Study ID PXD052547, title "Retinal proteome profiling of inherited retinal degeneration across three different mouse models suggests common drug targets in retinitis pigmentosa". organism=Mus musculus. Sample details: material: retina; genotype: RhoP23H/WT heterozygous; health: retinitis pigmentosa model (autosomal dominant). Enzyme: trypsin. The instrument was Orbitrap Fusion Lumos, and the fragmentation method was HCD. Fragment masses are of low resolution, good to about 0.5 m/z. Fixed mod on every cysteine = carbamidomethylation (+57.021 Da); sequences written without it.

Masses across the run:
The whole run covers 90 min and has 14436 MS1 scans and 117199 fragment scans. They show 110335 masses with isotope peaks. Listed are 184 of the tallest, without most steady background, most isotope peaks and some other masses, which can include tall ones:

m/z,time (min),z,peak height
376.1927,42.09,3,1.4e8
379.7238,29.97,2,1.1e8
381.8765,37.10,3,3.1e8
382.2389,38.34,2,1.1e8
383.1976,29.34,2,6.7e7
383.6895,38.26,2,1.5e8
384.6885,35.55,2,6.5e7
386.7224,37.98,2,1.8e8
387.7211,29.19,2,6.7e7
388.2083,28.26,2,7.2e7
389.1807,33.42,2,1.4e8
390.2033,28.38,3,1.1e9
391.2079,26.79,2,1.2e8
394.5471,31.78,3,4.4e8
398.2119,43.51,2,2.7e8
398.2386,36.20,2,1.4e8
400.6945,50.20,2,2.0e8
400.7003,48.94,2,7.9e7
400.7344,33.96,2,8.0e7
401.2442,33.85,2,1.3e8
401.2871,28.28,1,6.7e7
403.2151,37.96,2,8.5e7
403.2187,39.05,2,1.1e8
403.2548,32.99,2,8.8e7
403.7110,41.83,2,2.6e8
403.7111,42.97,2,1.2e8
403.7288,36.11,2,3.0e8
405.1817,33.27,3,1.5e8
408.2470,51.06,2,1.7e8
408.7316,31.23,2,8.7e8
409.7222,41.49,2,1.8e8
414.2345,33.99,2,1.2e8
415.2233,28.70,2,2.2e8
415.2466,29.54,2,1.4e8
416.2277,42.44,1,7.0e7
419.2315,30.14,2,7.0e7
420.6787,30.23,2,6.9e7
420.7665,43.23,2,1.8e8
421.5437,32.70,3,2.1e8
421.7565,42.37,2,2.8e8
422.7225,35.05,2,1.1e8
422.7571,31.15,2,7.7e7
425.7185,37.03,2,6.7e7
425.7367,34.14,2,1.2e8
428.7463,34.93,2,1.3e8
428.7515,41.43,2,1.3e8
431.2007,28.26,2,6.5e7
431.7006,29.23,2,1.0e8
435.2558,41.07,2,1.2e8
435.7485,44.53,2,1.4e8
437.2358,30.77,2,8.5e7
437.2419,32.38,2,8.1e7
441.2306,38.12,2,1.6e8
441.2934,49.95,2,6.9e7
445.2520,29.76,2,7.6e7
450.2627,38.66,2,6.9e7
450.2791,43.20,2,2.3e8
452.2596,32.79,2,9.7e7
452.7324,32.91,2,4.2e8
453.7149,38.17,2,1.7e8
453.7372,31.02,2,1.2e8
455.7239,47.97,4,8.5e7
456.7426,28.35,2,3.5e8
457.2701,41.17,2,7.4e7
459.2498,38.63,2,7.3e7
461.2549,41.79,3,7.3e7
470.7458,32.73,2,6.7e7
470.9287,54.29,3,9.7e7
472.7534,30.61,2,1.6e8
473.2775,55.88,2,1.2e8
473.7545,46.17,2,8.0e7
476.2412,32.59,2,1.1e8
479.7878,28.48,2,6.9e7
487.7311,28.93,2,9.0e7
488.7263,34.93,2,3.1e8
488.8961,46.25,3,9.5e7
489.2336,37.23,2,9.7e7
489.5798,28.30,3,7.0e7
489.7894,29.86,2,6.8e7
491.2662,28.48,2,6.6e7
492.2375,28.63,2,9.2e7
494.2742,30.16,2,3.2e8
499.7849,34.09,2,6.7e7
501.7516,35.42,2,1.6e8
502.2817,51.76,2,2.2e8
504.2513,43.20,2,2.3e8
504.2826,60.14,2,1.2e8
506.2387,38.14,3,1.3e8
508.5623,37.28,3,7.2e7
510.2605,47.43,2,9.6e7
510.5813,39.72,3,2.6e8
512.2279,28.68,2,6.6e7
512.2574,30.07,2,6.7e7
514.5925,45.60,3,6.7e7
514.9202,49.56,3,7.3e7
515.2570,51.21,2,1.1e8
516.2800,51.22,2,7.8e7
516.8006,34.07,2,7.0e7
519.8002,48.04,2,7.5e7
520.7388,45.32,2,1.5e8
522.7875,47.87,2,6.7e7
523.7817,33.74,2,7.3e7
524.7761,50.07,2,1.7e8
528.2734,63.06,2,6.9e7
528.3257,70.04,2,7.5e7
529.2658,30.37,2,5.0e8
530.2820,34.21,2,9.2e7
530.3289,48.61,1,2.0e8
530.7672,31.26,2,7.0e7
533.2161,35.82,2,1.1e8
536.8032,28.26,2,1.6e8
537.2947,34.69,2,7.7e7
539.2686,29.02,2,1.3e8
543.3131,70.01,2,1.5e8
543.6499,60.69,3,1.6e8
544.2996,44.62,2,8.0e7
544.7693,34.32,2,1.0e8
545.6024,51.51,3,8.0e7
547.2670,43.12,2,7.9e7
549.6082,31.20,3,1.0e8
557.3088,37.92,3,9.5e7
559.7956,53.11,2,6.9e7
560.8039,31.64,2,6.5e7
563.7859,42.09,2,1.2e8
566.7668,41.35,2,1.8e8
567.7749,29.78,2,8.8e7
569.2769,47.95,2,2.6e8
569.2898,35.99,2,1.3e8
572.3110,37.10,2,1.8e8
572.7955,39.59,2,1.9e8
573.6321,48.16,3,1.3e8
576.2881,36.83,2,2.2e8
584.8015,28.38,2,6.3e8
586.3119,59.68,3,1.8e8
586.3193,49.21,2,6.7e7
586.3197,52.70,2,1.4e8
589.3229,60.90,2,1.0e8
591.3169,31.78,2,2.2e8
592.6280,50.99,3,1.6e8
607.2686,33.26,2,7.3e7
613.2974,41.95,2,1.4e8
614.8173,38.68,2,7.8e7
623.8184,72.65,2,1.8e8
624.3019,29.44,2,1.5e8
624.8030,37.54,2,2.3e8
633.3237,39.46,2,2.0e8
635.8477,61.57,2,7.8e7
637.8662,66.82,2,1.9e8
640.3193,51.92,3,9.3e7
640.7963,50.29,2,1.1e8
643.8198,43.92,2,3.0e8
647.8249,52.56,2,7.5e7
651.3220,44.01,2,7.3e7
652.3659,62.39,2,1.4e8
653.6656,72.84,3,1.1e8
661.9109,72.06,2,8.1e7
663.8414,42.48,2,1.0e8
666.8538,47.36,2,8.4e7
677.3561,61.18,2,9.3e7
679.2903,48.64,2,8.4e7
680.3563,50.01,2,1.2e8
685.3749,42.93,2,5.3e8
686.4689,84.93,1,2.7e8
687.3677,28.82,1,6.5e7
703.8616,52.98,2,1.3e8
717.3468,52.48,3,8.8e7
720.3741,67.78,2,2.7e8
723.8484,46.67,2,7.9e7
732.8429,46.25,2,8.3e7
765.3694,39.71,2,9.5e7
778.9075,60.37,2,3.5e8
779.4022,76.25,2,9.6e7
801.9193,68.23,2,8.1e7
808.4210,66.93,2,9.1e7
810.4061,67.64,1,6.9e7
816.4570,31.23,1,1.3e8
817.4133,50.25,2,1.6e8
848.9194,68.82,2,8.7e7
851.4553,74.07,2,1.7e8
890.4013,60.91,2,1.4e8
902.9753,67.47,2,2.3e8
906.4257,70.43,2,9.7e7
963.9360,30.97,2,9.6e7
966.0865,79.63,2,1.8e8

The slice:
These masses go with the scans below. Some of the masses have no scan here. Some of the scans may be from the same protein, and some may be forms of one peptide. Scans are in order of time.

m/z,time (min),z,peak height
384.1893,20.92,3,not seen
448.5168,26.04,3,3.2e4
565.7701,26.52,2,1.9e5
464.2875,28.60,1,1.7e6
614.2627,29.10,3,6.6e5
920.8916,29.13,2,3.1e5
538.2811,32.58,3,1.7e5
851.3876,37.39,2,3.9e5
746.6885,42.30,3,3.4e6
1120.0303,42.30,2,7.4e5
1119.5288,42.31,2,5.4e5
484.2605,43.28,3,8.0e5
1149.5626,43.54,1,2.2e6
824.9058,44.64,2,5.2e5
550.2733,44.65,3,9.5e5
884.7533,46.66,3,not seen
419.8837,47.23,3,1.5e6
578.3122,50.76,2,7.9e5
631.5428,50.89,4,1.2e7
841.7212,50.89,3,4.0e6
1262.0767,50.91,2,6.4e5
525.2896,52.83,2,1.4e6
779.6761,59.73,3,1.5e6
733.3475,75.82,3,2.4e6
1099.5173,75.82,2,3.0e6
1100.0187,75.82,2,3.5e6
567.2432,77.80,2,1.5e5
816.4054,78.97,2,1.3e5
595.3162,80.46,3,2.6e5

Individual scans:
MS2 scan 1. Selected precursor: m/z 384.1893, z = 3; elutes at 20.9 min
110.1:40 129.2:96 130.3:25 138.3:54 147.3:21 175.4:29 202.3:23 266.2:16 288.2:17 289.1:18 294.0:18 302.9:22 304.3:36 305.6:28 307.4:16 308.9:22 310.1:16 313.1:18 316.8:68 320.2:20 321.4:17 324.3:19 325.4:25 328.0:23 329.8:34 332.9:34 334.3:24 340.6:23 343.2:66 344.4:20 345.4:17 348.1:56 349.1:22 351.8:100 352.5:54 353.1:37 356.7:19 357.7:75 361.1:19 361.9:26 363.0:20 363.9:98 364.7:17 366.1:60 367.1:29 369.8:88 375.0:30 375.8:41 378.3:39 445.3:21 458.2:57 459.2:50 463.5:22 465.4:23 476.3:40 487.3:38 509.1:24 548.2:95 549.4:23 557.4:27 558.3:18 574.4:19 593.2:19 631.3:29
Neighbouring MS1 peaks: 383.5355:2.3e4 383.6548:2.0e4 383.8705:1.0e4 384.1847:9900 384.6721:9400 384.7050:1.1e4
Peak labels:
  147.3 y1
  288.2 y5(2+)
  316.8 y6(2+)
  348.1 b3
  353.1 b6(2+)
  378.3 prec-H2O(3+)
  445.3 b8(2+)
Putative peptide: EMSK(carb)GQGKDK
Estimated confidence: 80%
Alternatives: anything else, probability 20%

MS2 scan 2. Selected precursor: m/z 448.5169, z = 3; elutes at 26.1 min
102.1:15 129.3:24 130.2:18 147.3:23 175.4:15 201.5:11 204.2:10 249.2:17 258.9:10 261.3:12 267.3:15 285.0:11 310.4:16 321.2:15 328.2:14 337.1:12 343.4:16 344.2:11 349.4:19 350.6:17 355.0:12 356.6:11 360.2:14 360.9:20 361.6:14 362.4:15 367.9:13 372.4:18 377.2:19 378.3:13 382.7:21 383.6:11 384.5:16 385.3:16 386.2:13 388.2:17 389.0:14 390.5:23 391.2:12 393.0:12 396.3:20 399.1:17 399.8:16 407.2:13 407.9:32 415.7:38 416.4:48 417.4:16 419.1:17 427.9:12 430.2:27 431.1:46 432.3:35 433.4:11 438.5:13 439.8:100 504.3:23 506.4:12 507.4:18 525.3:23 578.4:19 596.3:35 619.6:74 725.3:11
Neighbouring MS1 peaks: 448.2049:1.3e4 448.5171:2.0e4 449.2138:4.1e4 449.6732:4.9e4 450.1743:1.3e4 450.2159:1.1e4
Peak labels: -
Putative peptide: KECNEDCNFK
Estimated confidence: 90%
Alternatives: none close

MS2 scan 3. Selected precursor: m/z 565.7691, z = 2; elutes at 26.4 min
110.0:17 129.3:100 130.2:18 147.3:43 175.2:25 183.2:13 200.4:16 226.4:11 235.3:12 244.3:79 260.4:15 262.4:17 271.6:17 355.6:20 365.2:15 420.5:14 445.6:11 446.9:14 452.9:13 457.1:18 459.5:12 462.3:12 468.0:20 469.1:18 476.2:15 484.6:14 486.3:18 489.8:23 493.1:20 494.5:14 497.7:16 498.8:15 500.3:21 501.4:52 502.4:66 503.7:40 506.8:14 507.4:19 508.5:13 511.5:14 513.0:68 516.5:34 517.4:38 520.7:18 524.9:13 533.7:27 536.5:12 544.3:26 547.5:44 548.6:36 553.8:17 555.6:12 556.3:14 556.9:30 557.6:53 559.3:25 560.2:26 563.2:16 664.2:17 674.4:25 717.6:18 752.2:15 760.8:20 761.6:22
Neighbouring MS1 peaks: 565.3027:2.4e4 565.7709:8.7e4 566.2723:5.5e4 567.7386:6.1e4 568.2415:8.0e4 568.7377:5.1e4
Peak labels:
  129.3 y1-H2O
  147.3 y1
  183.2 b2-NH3
  200.4 b2
  244.3 y2
  502.4 y4
  556.9 prec-H2O(2+)
  559.3 y5
  674.4 y6
Putative peptide: KAAADDGEEPK
Estimated confidence: 99%
Alternatives: none close

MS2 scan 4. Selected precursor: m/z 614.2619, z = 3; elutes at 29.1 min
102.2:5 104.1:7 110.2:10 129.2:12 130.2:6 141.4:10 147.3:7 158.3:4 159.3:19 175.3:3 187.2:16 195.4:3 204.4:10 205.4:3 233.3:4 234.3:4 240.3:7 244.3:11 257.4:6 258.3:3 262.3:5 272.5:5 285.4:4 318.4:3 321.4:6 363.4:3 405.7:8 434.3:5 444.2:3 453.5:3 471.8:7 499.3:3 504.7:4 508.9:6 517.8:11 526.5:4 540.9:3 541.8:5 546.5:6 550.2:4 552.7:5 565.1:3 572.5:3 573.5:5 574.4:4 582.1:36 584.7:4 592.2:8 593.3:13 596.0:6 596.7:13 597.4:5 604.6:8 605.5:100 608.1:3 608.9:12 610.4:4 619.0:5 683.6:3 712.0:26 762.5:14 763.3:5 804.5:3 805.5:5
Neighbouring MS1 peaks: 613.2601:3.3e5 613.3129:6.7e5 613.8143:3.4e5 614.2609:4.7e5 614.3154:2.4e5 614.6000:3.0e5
Peak labels:
  104.1 immonium M
  129.2 y1-H2O
  147.3 y1
  159.3 a2
  187.2 b2
  204.4 y2
  318.4 b3
  434.3 y4
  605.5 b6
  619.0 y11(2+)
  683.6 y12(2+)
  712.0 y13(2+)
  762.5 y14(2+)
Putative peptide: GEMTGEEGEKETETEGK
Estimated confidence: 99%
Alternatives: none close

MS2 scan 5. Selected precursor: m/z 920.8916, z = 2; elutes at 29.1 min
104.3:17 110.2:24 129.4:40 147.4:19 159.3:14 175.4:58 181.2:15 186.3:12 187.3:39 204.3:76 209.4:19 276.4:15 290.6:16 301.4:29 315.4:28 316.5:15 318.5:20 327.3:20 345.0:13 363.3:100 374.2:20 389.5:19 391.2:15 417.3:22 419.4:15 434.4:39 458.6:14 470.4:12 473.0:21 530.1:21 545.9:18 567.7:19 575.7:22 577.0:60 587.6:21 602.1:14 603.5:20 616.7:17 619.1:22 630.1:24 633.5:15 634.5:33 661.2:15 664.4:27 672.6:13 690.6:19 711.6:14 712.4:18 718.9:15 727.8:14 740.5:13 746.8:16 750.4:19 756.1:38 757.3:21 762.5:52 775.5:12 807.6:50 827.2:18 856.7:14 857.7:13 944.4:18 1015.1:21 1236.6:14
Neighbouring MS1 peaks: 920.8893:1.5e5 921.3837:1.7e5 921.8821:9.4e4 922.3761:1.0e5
The same neutral mass as scan 4, at another charge and at about the same time. The peaks in common include scan 4's b2, b3, y1, y2, y4, y11(2+) and y14(2+).
Peak labels:
  104.3 immonium M
  129.4 y1-H2O
  147.4 y1
  159.3 a2
  186.3 y2-H2O
  187.3 b2
  204.3 y2
  315.4 y3-H2O
  318.5 b3
  391.2 a4
  417.3 y4-NH3
  419.4 b4
  434.4 y4
  619.1 y11(2+)
  664.4 y6
  762.5 y14(2+)
  775.5 y7-H2O
  1236.6 y11
Putative peptide: GEMTGEEGEKETETEGK
Estimated confidence: 99%
Alternatives: none close

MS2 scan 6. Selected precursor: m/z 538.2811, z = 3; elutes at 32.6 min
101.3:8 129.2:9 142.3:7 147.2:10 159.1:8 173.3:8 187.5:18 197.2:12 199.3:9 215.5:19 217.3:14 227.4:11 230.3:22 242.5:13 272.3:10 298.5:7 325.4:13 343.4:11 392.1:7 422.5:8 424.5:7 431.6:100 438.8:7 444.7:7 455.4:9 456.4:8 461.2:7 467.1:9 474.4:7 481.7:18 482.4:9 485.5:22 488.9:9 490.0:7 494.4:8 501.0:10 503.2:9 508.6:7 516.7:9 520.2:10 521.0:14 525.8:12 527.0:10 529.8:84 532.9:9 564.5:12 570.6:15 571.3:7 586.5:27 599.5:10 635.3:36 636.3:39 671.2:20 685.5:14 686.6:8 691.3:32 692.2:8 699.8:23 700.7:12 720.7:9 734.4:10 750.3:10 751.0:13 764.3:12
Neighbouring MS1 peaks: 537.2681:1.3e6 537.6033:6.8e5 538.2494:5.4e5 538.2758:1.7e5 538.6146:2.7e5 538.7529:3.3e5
Peak labels:
  147.2 y1
  197.2 b2-H2O
  215.5 b2
  325.4 b3-H2O
  343.4 b3
  392.1 b7-H2O(2+)
  424.5 y11(3+)
  485.5 y4
  586.5 y5
  636.3 y11(2+)
  685.5 y6
  686.6 y6 13C
  691.3 y12-H2O(2+)
Putative peptide: LTQIQESQVTSHNK
Estimated confidence: 99%
Alternatives: none close

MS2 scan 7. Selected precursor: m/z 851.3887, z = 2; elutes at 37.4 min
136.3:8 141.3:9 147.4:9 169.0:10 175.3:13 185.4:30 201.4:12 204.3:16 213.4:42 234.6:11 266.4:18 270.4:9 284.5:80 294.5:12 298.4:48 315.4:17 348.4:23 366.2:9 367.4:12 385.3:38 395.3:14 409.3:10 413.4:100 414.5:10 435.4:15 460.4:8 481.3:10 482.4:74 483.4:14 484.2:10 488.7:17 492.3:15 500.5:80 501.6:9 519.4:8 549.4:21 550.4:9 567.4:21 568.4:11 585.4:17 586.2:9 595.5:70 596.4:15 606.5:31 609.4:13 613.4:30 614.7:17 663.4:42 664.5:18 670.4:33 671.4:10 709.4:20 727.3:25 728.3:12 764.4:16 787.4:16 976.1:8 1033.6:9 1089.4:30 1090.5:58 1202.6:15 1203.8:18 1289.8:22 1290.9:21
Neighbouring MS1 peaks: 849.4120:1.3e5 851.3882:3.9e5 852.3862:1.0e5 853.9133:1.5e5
Peak labels:
  147.4 y1
  185.4 a2
  213.4 b2
  266.4 b3-H2O
  284.5 b3
  348.4 y4
  385.3 a4
  395.3 b4-H2O
  413.4 b4
  414.5 b4 13C
  435.4 y5
  482.4 b5-H2O
  483.4 b5-H2O 13C
  488.7 y13(2+)
  492.3 y6
  500.5 b5
  501.6 b5 13C
  549.4 y7
  550.4 y7 13C
  585.4 a6
  595.5 b6-H2O
  596.4 b6-H2O 13C
  606.5 y8
  613.4 b6
  663.4 y9
  664.5 y9 13C
  670.4 b7
  671.4 b7 13C
  709.4 b8-H2O
  727.3 b8
  728.3 b8 13C
  764.4 y10
  1089.4 y15
  1202.6 y16
  1289.8 y17
  1290.9 y17 13C
Putative peptide: DPAESIGGPGGTGGGGSGGSK
Estimated confidence: 99%
Alternatives: none close

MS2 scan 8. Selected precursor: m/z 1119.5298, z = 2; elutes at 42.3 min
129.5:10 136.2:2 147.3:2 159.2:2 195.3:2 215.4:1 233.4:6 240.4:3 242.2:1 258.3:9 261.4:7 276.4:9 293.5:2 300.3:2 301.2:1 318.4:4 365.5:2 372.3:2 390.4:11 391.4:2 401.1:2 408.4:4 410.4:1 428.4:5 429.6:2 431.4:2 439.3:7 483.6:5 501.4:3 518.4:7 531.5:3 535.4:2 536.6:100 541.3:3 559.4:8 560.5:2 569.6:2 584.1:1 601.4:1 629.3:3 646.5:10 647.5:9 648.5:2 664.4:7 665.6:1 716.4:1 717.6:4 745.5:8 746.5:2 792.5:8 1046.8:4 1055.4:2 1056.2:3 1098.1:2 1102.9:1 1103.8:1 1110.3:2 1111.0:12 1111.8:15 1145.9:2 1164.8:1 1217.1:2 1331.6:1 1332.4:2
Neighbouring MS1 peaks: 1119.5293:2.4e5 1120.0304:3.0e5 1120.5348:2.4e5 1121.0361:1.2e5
Peak labels:
  159.2 immonium W
  258.3 y2-H2O
  276.4 y2
  428.4 b4
  439.3 y3
  518.4 y4-H2O
  531.5 a5
  536.6 y4
  541.3 b5-H2O
  559.4 b5
  560.5 b5 13C
  646.5 y5-H2O
  664.4 y5
  717.6 a6
  745.5 b6
  746.5 b6 13C
  792.5 y6
Putative peptide: KLGEMWNNTAADDKQPYEK
Estimated confidence: 99%
Alternatives: none close

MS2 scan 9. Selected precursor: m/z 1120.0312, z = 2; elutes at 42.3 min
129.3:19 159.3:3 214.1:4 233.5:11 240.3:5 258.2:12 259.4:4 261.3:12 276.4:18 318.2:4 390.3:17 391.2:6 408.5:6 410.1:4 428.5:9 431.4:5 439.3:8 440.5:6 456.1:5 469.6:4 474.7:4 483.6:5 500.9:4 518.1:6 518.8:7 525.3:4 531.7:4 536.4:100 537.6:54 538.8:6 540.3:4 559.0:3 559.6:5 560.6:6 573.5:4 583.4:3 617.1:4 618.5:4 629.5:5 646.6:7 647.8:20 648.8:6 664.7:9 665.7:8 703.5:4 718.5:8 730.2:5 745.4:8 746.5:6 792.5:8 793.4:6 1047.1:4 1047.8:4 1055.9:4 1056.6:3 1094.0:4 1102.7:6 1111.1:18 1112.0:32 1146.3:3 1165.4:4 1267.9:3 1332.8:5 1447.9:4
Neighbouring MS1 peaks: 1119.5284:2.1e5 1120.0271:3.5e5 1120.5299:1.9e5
Peak labels:
  129.3 y1-H2O
  159.3 immonium W
  258.2 y2-H2O
  276.4 y2
  428.5 b4
  439.3 y3
  536.4 y4
  646.6 y5-H2O
  664.7 y5
  745.4 b6
  792.5 y6
  1055.9 y18(2+)
Putative peptide: KLGEMWNNTAADDKQPYEK picked at isotope +1
Estimated confidence: 35%
Alternatives: KLGEMWN(deam)NTAADDKQPYEK, probability 15%; KLGEMWNN(deam)TAADDKQPYEK, probability 15%; anything else, probability 35%

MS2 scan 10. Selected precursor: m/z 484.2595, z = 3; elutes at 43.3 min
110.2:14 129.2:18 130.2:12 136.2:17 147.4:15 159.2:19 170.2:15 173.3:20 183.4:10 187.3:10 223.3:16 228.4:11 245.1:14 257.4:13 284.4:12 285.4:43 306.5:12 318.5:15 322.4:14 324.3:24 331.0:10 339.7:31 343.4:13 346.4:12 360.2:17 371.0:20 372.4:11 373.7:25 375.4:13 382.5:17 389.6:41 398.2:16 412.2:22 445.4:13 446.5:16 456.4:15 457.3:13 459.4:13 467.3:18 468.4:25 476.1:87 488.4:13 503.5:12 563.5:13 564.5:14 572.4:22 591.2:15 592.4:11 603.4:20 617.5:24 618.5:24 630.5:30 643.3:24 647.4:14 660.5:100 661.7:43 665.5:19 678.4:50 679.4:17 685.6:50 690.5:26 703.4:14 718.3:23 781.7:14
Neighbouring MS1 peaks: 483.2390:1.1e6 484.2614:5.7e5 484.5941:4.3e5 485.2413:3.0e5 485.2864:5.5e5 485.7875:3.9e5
Peak labels: -
Putative peptide: unassigned

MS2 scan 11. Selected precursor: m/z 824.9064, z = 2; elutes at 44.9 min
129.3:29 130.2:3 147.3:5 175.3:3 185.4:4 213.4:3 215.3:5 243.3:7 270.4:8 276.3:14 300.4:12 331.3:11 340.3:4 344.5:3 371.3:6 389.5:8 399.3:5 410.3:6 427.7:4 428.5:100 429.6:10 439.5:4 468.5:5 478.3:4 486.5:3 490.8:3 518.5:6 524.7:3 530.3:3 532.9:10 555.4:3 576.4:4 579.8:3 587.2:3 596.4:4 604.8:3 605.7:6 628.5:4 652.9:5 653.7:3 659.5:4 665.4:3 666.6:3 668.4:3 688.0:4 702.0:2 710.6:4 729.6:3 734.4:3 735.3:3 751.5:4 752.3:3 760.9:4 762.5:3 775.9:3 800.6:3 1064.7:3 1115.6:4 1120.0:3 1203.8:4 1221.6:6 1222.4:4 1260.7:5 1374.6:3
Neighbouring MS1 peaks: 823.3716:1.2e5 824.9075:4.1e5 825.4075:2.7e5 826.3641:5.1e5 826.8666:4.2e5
Peak labels:
  129.3 y1-H2O
  147.3 y1
  276.3 b2
  331.3 y3
  371.3 b3-H2O
  389.5 b3
  410.3 y4-H2O
  428.5 y4
  429.6 y4 13C
  518.5 b4
  628.5 y6
  751.5 y14(2+)
  800.6 y8
  1203.8 b11-H2O
  1221.6 b11
  1260.7 y12
Putative peptide: FKLESEDGDSIPPSK
Estimated confidence: 99%
Alternatives: none close

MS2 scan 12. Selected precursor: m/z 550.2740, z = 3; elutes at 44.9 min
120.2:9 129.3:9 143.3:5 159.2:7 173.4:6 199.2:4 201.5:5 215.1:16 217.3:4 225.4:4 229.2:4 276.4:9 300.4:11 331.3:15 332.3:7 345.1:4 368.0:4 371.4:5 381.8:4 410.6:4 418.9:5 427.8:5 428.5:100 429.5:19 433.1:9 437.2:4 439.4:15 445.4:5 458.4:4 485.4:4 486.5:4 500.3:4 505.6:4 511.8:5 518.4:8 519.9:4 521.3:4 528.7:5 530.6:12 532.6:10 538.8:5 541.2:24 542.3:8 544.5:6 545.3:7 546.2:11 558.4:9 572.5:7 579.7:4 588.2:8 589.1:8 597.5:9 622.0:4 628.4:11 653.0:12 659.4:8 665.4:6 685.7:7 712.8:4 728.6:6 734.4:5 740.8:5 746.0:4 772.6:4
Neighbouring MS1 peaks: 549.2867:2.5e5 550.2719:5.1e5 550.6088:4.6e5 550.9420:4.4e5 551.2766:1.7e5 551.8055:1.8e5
The same neutral mass as scan 11, in a different charge state and at about the same time. Recurring here: that scan's b2, b4, y3, y4 and y6.
Peak labels:
  120.2 immonium F
  276.4 b2
  331.3 y3
  428.5 y4
  429.5 y4 13C
  458.4 y9(2+)
  518.4 b4
  541.2 y5
  542.3 y5 13C
  628.4 y6
  734.4 b6
Putative peptide: FKLESEDGDSIPPSK
Estimated confidence: 99%
Alternatives: none close

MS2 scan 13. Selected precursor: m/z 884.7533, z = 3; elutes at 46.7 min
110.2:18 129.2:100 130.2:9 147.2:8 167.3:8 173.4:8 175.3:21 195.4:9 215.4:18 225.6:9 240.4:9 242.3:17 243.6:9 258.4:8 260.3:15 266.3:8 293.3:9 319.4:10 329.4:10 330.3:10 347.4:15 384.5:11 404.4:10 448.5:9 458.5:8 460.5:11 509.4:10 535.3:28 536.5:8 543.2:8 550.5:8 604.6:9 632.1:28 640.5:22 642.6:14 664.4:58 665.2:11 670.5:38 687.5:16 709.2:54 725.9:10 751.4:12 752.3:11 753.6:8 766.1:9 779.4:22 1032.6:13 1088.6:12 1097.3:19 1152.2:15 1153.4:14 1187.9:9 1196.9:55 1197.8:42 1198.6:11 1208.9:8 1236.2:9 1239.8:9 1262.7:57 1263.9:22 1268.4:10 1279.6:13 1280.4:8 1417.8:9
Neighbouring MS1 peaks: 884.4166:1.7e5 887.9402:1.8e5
Peak labels:
  110.2 immonium H
  175.3 y1
  242.3 b2-H2O
  260.3 b2
  535.3 y4
  640.5 y10(2+)
  664.4 y5
  665.2 y5 13C
  687.5 b11(2+)
  709.2 y11(2+)
  751.4 b12(2+)
  779.4 y6
  1032.6 y16(2+)
  1097.3 y17(2+)
  1196.9 y19(2+)
  1239.8 b20(2+)
  1262.7 y20(2+)
  1279.6 y10
  1280.4 y10 13C
Putative peptide: KMSIQ(deam)EYELIHQDKEDESCLR
Estimated confidence: 60%
Alternatives: KMSIQEYELIHQ(deam)DKEDESCLR, probability 20%; KMSIQEYELIHQDKEDESCLR picked at isotope +1, probability 10%; anything else, probability 10%

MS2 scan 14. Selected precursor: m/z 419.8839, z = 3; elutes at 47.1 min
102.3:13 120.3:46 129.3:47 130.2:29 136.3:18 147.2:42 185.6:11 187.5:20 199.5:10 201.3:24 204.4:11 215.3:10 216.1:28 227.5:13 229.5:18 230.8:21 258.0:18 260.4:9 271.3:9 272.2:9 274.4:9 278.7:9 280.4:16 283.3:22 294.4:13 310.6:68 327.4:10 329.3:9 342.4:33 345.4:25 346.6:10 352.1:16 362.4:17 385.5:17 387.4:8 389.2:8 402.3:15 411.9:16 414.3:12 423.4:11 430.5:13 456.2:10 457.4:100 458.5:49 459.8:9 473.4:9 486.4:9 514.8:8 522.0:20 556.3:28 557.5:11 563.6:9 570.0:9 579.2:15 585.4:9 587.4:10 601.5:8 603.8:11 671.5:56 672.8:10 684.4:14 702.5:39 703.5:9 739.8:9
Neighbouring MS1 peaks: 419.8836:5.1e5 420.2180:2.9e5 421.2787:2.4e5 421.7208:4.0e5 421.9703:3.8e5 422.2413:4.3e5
Peak labels:
  120.3 immonium F
  129.3 y1-H2O
  136.3 immonium Y
  147.2 y1
  294.4 b5(2+)
  327.4 b3-H2O or y5-H2O(2+)
  345.4 b3
  352.1 b6(2+)
  430.5 a4
  457.4 y3
  556.3 y4 or b9(2+)
  579.2 y9(2+)
  587.4 b5
  671.5 y5
  702.5 b6
  703.5 b6 13C
Putative peptide: TKDIEDVFYK
Estimated confidence: 99%
Alternatives: none close

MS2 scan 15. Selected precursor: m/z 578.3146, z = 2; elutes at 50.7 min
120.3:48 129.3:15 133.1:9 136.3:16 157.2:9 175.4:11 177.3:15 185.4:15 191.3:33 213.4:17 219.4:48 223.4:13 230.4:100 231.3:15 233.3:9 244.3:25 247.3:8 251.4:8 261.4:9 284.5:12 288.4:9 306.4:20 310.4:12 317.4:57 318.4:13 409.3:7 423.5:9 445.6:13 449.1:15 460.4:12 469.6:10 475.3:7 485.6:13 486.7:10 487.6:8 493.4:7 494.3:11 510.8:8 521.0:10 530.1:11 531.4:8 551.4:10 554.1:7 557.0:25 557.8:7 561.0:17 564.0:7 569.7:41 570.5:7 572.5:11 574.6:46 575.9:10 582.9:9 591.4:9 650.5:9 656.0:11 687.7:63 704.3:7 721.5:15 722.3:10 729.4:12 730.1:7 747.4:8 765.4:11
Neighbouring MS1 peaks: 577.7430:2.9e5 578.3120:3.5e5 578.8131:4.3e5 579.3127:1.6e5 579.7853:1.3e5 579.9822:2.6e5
Peak labels:
  136.3 immonium Y
  175.4 y1
  191.3 a2
  219.4 b2
  306.4 b3
  445.6 y3
  569.7 prec-H2O(2+)
  574.6 y4
  687.7 y5
Putative peptide: FASYIEK(carb)VR
Estimated confidence: 90%
Alternatives: none close

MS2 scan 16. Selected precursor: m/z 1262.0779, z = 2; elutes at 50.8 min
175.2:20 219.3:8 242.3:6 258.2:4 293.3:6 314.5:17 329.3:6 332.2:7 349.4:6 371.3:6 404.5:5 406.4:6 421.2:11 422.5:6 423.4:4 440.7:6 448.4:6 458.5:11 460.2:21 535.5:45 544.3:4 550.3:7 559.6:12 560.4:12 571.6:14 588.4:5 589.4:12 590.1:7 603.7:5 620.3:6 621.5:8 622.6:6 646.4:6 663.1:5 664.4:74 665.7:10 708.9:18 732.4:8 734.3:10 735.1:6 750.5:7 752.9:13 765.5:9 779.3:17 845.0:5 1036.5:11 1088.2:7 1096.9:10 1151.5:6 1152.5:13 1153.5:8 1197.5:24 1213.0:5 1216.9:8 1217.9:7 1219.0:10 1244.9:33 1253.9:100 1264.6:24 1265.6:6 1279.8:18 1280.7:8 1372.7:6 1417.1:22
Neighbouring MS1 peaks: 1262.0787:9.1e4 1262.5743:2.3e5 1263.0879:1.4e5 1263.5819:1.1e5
Peak labels:
  175.2 y1
  219.3 b2
  332.2 b3
  448.4 y3
  460.2 b4
  535.5 y4
  589.4 b5
  646.4 y5-H2O
  664.4 y5
  708.9 y11(2+)
  734.3 b6-H2O
  765.5 y12(2+)
  779.3 y6
  1036.5 y8
  1096.9 y17(2+)
  1151.5 y9
  1244.9 b10
  1279.8 y10
  1280.7 y10 13C
  1372.7 b11
Putative peptide: MSIQEYELIHQDKEDESCLR
Estimated confidence: 99%
Alternatives: none close

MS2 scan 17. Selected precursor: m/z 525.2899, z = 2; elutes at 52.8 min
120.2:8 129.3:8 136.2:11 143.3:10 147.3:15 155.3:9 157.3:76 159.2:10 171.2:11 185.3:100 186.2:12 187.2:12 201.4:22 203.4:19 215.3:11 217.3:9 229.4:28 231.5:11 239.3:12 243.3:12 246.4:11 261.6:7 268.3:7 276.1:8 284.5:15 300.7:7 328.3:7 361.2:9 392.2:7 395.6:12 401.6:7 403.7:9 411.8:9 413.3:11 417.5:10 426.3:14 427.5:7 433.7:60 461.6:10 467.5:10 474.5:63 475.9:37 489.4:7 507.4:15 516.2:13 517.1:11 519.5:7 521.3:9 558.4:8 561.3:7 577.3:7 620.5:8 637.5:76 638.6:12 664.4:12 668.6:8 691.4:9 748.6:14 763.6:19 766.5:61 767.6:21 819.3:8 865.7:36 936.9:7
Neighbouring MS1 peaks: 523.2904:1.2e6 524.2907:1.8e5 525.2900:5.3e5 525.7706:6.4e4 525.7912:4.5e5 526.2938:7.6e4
Peak labels:
  129.3 y1-H2O
  136.2 immonium Y
  147.3 y1
  157.3 a2
  185.3 b2
  229.4 y2-NH3
  246.4 y2
  284.5 b3
  413.3 b4
  433.7 y7(2+)
  474.5 y4
  558.4 b5-H2O
  637.5 y5
  638.6 y5 13C
  748.6 y6-H2O
  766.5 y6
  767.6 y6 13C
  865.7 y7
Putative peptide: LAVEYPMVK
Estimated confidence: 99%
Alternatives: none close

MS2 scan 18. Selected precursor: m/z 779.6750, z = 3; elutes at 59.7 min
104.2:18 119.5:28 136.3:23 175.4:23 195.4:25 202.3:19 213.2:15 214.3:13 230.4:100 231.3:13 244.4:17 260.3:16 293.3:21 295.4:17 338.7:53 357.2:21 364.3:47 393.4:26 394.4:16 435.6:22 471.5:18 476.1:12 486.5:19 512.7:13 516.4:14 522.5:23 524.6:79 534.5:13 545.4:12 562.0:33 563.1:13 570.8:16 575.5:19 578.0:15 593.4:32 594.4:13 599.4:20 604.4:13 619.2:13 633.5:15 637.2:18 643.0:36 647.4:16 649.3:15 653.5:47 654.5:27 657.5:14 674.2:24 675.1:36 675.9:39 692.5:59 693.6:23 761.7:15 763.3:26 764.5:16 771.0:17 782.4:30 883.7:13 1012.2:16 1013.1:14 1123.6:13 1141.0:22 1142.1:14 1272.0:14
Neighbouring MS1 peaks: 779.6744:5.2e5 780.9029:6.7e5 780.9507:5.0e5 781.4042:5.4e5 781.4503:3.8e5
Peak labels:
  104.2 immonium M
  136.3 immonium Y
  175.4 y1
  202.3 a2
  230.4 b2
  393.4 b3
  522.5 b4
  524.6 y3
  575.5 b5-H2O
  593.4 b5
  594.4 b5 13C
  653.5 y4
  692.5 b6
  764.5 y5-H2O
  782.4 y5
  883.7 y6
  1123.6 y8-NH3
Putative peptide: TQYEAVATSNMQETEEWYR picked at isotope +1
Estimated confidence: 80%
Alternatives: TQYEAVATSN(deam)MQETEEWYR, probability 5%; anything else, probability 15%

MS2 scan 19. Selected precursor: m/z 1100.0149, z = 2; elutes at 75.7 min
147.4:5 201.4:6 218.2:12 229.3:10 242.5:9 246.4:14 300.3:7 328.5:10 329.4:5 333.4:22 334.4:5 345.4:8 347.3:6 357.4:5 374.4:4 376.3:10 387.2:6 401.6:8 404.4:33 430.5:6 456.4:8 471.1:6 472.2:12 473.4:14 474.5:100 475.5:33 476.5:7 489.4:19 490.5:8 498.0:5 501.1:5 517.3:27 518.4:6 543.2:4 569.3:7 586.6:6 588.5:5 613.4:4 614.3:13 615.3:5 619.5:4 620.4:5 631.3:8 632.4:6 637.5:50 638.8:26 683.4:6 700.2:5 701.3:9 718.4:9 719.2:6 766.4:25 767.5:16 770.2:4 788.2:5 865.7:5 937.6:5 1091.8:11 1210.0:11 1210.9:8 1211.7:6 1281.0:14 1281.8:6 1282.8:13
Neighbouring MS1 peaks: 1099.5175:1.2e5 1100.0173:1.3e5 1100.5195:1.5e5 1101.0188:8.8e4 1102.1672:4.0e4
Peak labels:
  147.4 y1
  218.2 b2
  229.3 y2-NH3
  246.4 y2
  333.4 b3
  376.3 a4
  404.4 b4
  456.4 y4-H2O
  474.5 y4
  475.5 y4 13C
  489.4 a5
  517.3 b5
  518.4 b5 13C
  613.4 b6-H2O
  614.3 b6-NH3
  615.3 b6-NH3 13C
  619.5 y5-H2O
  620.4 y5-NH3
  631.3 b6
  637.5 y5
  718.4 b7
  766.4 y6
  767.5 y6 13C
  865.7 y7
  1210.0 y10
  1210.9 y10 13C
  1281.0 y11
  1281.8 y11 13C
Putative peptide: GCDALNSSLACLAVEYPMVK picked at isotope +1
Estimated confidence: 70%
Alternatives: GCDALN(deam)SSLACLAVEYPMVK, probability 10%; anything else, probability 20%

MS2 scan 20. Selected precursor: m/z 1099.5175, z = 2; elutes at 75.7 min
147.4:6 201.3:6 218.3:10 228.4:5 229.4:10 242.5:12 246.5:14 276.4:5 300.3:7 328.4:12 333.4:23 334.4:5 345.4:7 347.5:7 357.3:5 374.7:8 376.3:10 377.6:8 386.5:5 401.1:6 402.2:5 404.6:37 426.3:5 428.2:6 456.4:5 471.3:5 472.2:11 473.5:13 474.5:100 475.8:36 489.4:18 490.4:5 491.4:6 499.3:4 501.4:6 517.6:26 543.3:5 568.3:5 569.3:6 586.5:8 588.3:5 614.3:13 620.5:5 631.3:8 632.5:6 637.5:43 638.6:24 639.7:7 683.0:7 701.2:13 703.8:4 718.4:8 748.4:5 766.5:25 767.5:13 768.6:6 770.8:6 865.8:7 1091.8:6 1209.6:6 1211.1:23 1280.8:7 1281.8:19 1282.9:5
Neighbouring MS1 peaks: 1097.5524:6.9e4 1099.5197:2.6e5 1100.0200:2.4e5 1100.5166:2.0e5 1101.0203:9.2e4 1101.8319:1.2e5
Compared with scan 17, this peptide measures about 1148.46 Da heavier. The peaks in common include that scan's y1, y2, y4, y5, y6 and y7.
Peak labels:
  147.4 y1
  218.3 b2
  228.4 y2-H2O
  229.4 y2-NH3
  246.5 y2
  333.4 b3
  376.3 a4
  377.6 y3
  386.5 b4-H2O
  404.6 b4
  474.5 y4
  489.4 a5
  499.3 b5-H2O
  517.6 b5
  614.3 b6-NH3
  620.5 y5-NH3
  631.3 b6
  637.5 y5
  701.2 b7-NH3
  718.4 b7
  766.5 y6
  767.5 y6 13C
  865.8 y7
  1280.8 y11
Putative peptide: GCDALNSSLACLAVEYPMVK
Estimated confidence: 99%
Alternatives: none close

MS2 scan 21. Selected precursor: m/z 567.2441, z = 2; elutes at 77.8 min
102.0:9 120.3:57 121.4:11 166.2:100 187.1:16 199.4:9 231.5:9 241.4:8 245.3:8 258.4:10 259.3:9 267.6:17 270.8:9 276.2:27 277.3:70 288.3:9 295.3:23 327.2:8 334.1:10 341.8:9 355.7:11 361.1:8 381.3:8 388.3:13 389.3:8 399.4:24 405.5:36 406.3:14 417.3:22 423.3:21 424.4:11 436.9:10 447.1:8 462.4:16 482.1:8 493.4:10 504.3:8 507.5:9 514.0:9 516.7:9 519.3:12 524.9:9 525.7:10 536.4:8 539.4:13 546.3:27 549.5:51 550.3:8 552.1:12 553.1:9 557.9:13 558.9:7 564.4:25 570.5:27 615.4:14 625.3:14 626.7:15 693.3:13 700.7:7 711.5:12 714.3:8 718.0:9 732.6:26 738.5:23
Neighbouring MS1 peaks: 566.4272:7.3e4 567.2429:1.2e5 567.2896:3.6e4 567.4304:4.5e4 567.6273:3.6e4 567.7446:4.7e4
Peak labels:
  120.3 immonium F
  166.2 y1
  187.1 b2
  277.3 y2-H2O
  288.3 b3
  295.3 y2
  417.3 b4
  423.3 y3
  536.4 a5
  546.3 b5-H2O
  564.4 b5
  570.5 y4
  711.5 b6
Putative peptide: ADTEFFQEF
Estimated confidence: 99%
Alternatives: none close

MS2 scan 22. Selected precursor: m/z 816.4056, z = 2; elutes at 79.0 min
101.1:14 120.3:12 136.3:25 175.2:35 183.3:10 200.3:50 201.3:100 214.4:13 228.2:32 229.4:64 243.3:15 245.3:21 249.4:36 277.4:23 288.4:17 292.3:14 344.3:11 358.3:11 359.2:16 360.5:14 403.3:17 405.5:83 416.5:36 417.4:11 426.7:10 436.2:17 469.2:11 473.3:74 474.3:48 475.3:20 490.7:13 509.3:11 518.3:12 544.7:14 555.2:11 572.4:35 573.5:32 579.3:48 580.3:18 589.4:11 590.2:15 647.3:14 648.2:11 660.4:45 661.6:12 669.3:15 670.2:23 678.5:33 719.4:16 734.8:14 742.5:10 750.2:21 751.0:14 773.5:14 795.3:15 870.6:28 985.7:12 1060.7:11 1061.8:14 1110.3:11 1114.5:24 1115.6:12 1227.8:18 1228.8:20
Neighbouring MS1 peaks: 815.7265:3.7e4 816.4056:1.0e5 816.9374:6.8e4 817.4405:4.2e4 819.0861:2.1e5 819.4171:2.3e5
Peak labels:
  120.3 immonium F
  136.3 immonium Y
  175.2 y1
  201.3 a2
  229.4 b2
  288.4 y2
  358.3 b3
  359.2 y3
  416.5 y4
  417.4 y4 13C
  473.3 b4
  572.4 b5
  579.3 y5
  580.3 y5 13C
  719.4 b6
  1060.7 y8
Putative peptide: DIEDVFYK(carb)YGAIR
Estimated confidence: 90%
Alternatives: none close

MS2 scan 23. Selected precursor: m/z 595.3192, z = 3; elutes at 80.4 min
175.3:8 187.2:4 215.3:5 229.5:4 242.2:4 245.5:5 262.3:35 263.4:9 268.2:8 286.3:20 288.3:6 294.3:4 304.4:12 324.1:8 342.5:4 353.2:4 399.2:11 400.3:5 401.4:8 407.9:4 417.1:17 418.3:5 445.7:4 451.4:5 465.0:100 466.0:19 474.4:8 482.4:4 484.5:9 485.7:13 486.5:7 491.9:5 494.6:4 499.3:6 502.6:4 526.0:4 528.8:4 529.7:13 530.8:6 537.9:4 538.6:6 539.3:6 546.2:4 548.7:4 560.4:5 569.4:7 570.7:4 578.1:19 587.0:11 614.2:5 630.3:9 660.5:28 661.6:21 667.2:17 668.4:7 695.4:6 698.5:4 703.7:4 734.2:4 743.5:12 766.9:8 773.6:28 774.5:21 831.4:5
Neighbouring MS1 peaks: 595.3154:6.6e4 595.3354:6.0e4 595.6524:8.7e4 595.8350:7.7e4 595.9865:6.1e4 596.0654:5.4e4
Peak labels:
  175.3 y1
  242.2 b2
  262.3 y2
  465.0 y8(2+)
  474.4 y4
  499.3 b5
  578.1 y10(2+)
  630.3 b6
  743.5 b7
Putative peptide: QLEAGMLIPPFIPDSR
Estimated confidence: 99%
Alternatives: none close

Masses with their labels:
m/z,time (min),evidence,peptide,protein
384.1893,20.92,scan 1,EMSK(carb)GQGKDK (uncertain),"Rtf1, if the peptide is right"
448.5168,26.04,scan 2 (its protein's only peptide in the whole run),KECNEDCNFK,Fgf7 (rests on one peptide)
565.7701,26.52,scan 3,KAAADDGEEPK,Apex1
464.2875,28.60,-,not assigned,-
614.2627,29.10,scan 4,GEMTGEEGEKETETEGK,Slc24a1
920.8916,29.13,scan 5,GEMTGEEGEKETETEGK,Slc24a1
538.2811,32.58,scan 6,LTQIQESQVTSHNK,Rtf1
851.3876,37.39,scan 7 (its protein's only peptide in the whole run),DPAESIGGPGGTGGGGSGGSK,Gjd2 (rests on one peptide)
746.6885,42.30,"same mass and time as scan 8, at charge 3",KLGEMWNNTAADDKQPYEK,Hmgb1
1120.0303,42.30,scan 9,KLGEMWNNTAADDKQPYEK picked at isotope +1 (only a guess),"Hmgb1, if the peptide is right"
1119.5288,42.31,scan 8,KLGEMWNNTAADDKQPYEK,Hmgb1
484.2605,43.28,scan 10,not assigned,-
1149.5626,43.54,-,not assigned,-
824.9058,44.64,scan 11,FKLESEDGDSIPPSK,Pdc
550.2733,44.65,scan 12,FKLESEDGDSIPPSK,Pdc
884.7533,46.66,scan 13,KMSIQ(deam)EYELIHQDKEDESCLR (modification uncertain),Pdc
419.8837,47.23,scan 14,TKDIEDVFYK,Srsf1
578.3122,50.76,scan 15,FASYIEK(carb)VR,Gfap
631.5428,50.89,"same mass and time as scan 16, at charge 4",MSIQEYELIHQDKEDESCLR,Pdc
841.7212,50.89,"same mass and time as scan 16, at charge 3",MSIQEYELIHQDKEDESCLR,Pdc
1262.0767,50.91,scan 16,MSIQEYELIHQDKEDESCLR,Pdc
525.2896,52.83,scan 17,LAVEYPMVK,Pdc
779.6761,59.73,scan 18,TQYEAVATSNMQETEEWYR picked at isotope +1 (modification uncertain),Gfap
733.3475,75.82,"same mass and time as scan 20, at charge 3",GCDALNSSLACLAVEYPMVK,Pdc
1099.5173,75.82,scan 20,GCDALNSSLACLAVEYPMVK,Pdc
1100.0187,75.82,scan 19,GCDALNSSLACLAVEYPMVK picked at isotope +1 (uncertain),"Pdc, if the peptide is right"
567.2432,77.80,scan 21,ADTEFFQEF,Grk1
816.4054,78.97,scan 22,DIEDVFYK(carb)YGAIR,Srsf1
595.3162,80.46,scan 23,QLEAGMLIPPFIPDSR,Grk1

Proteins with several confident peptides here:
- Scans 11, 12, 13, 16, 17 and 20: 5 peptides of Phosducin (Pdc, Q9QW08). These scans cover residues 32-46, 69-89 and 145-164 of its 244 residues. Scan 19 may belong here too.
- Scans 14 and 22: 2 peptides of Serine/arginine-rich splicing factor 1 (Srsf1, Q6PDM2). These scans cover residues 29-43 of its 248 residues.
- Scans 15 and 18: 2 peptides of Glial fibrillary acidic protein (Gfap, P03995). These scans cover residues 77-85 and 237-255 of its 430 residues.
- Scans 21 and 23: 2 peptides of Rhodopsin kinase GRK1 (Grk1, Q9WVL4). These scans cover residues 462-477 and 501-509 of its 564 residues.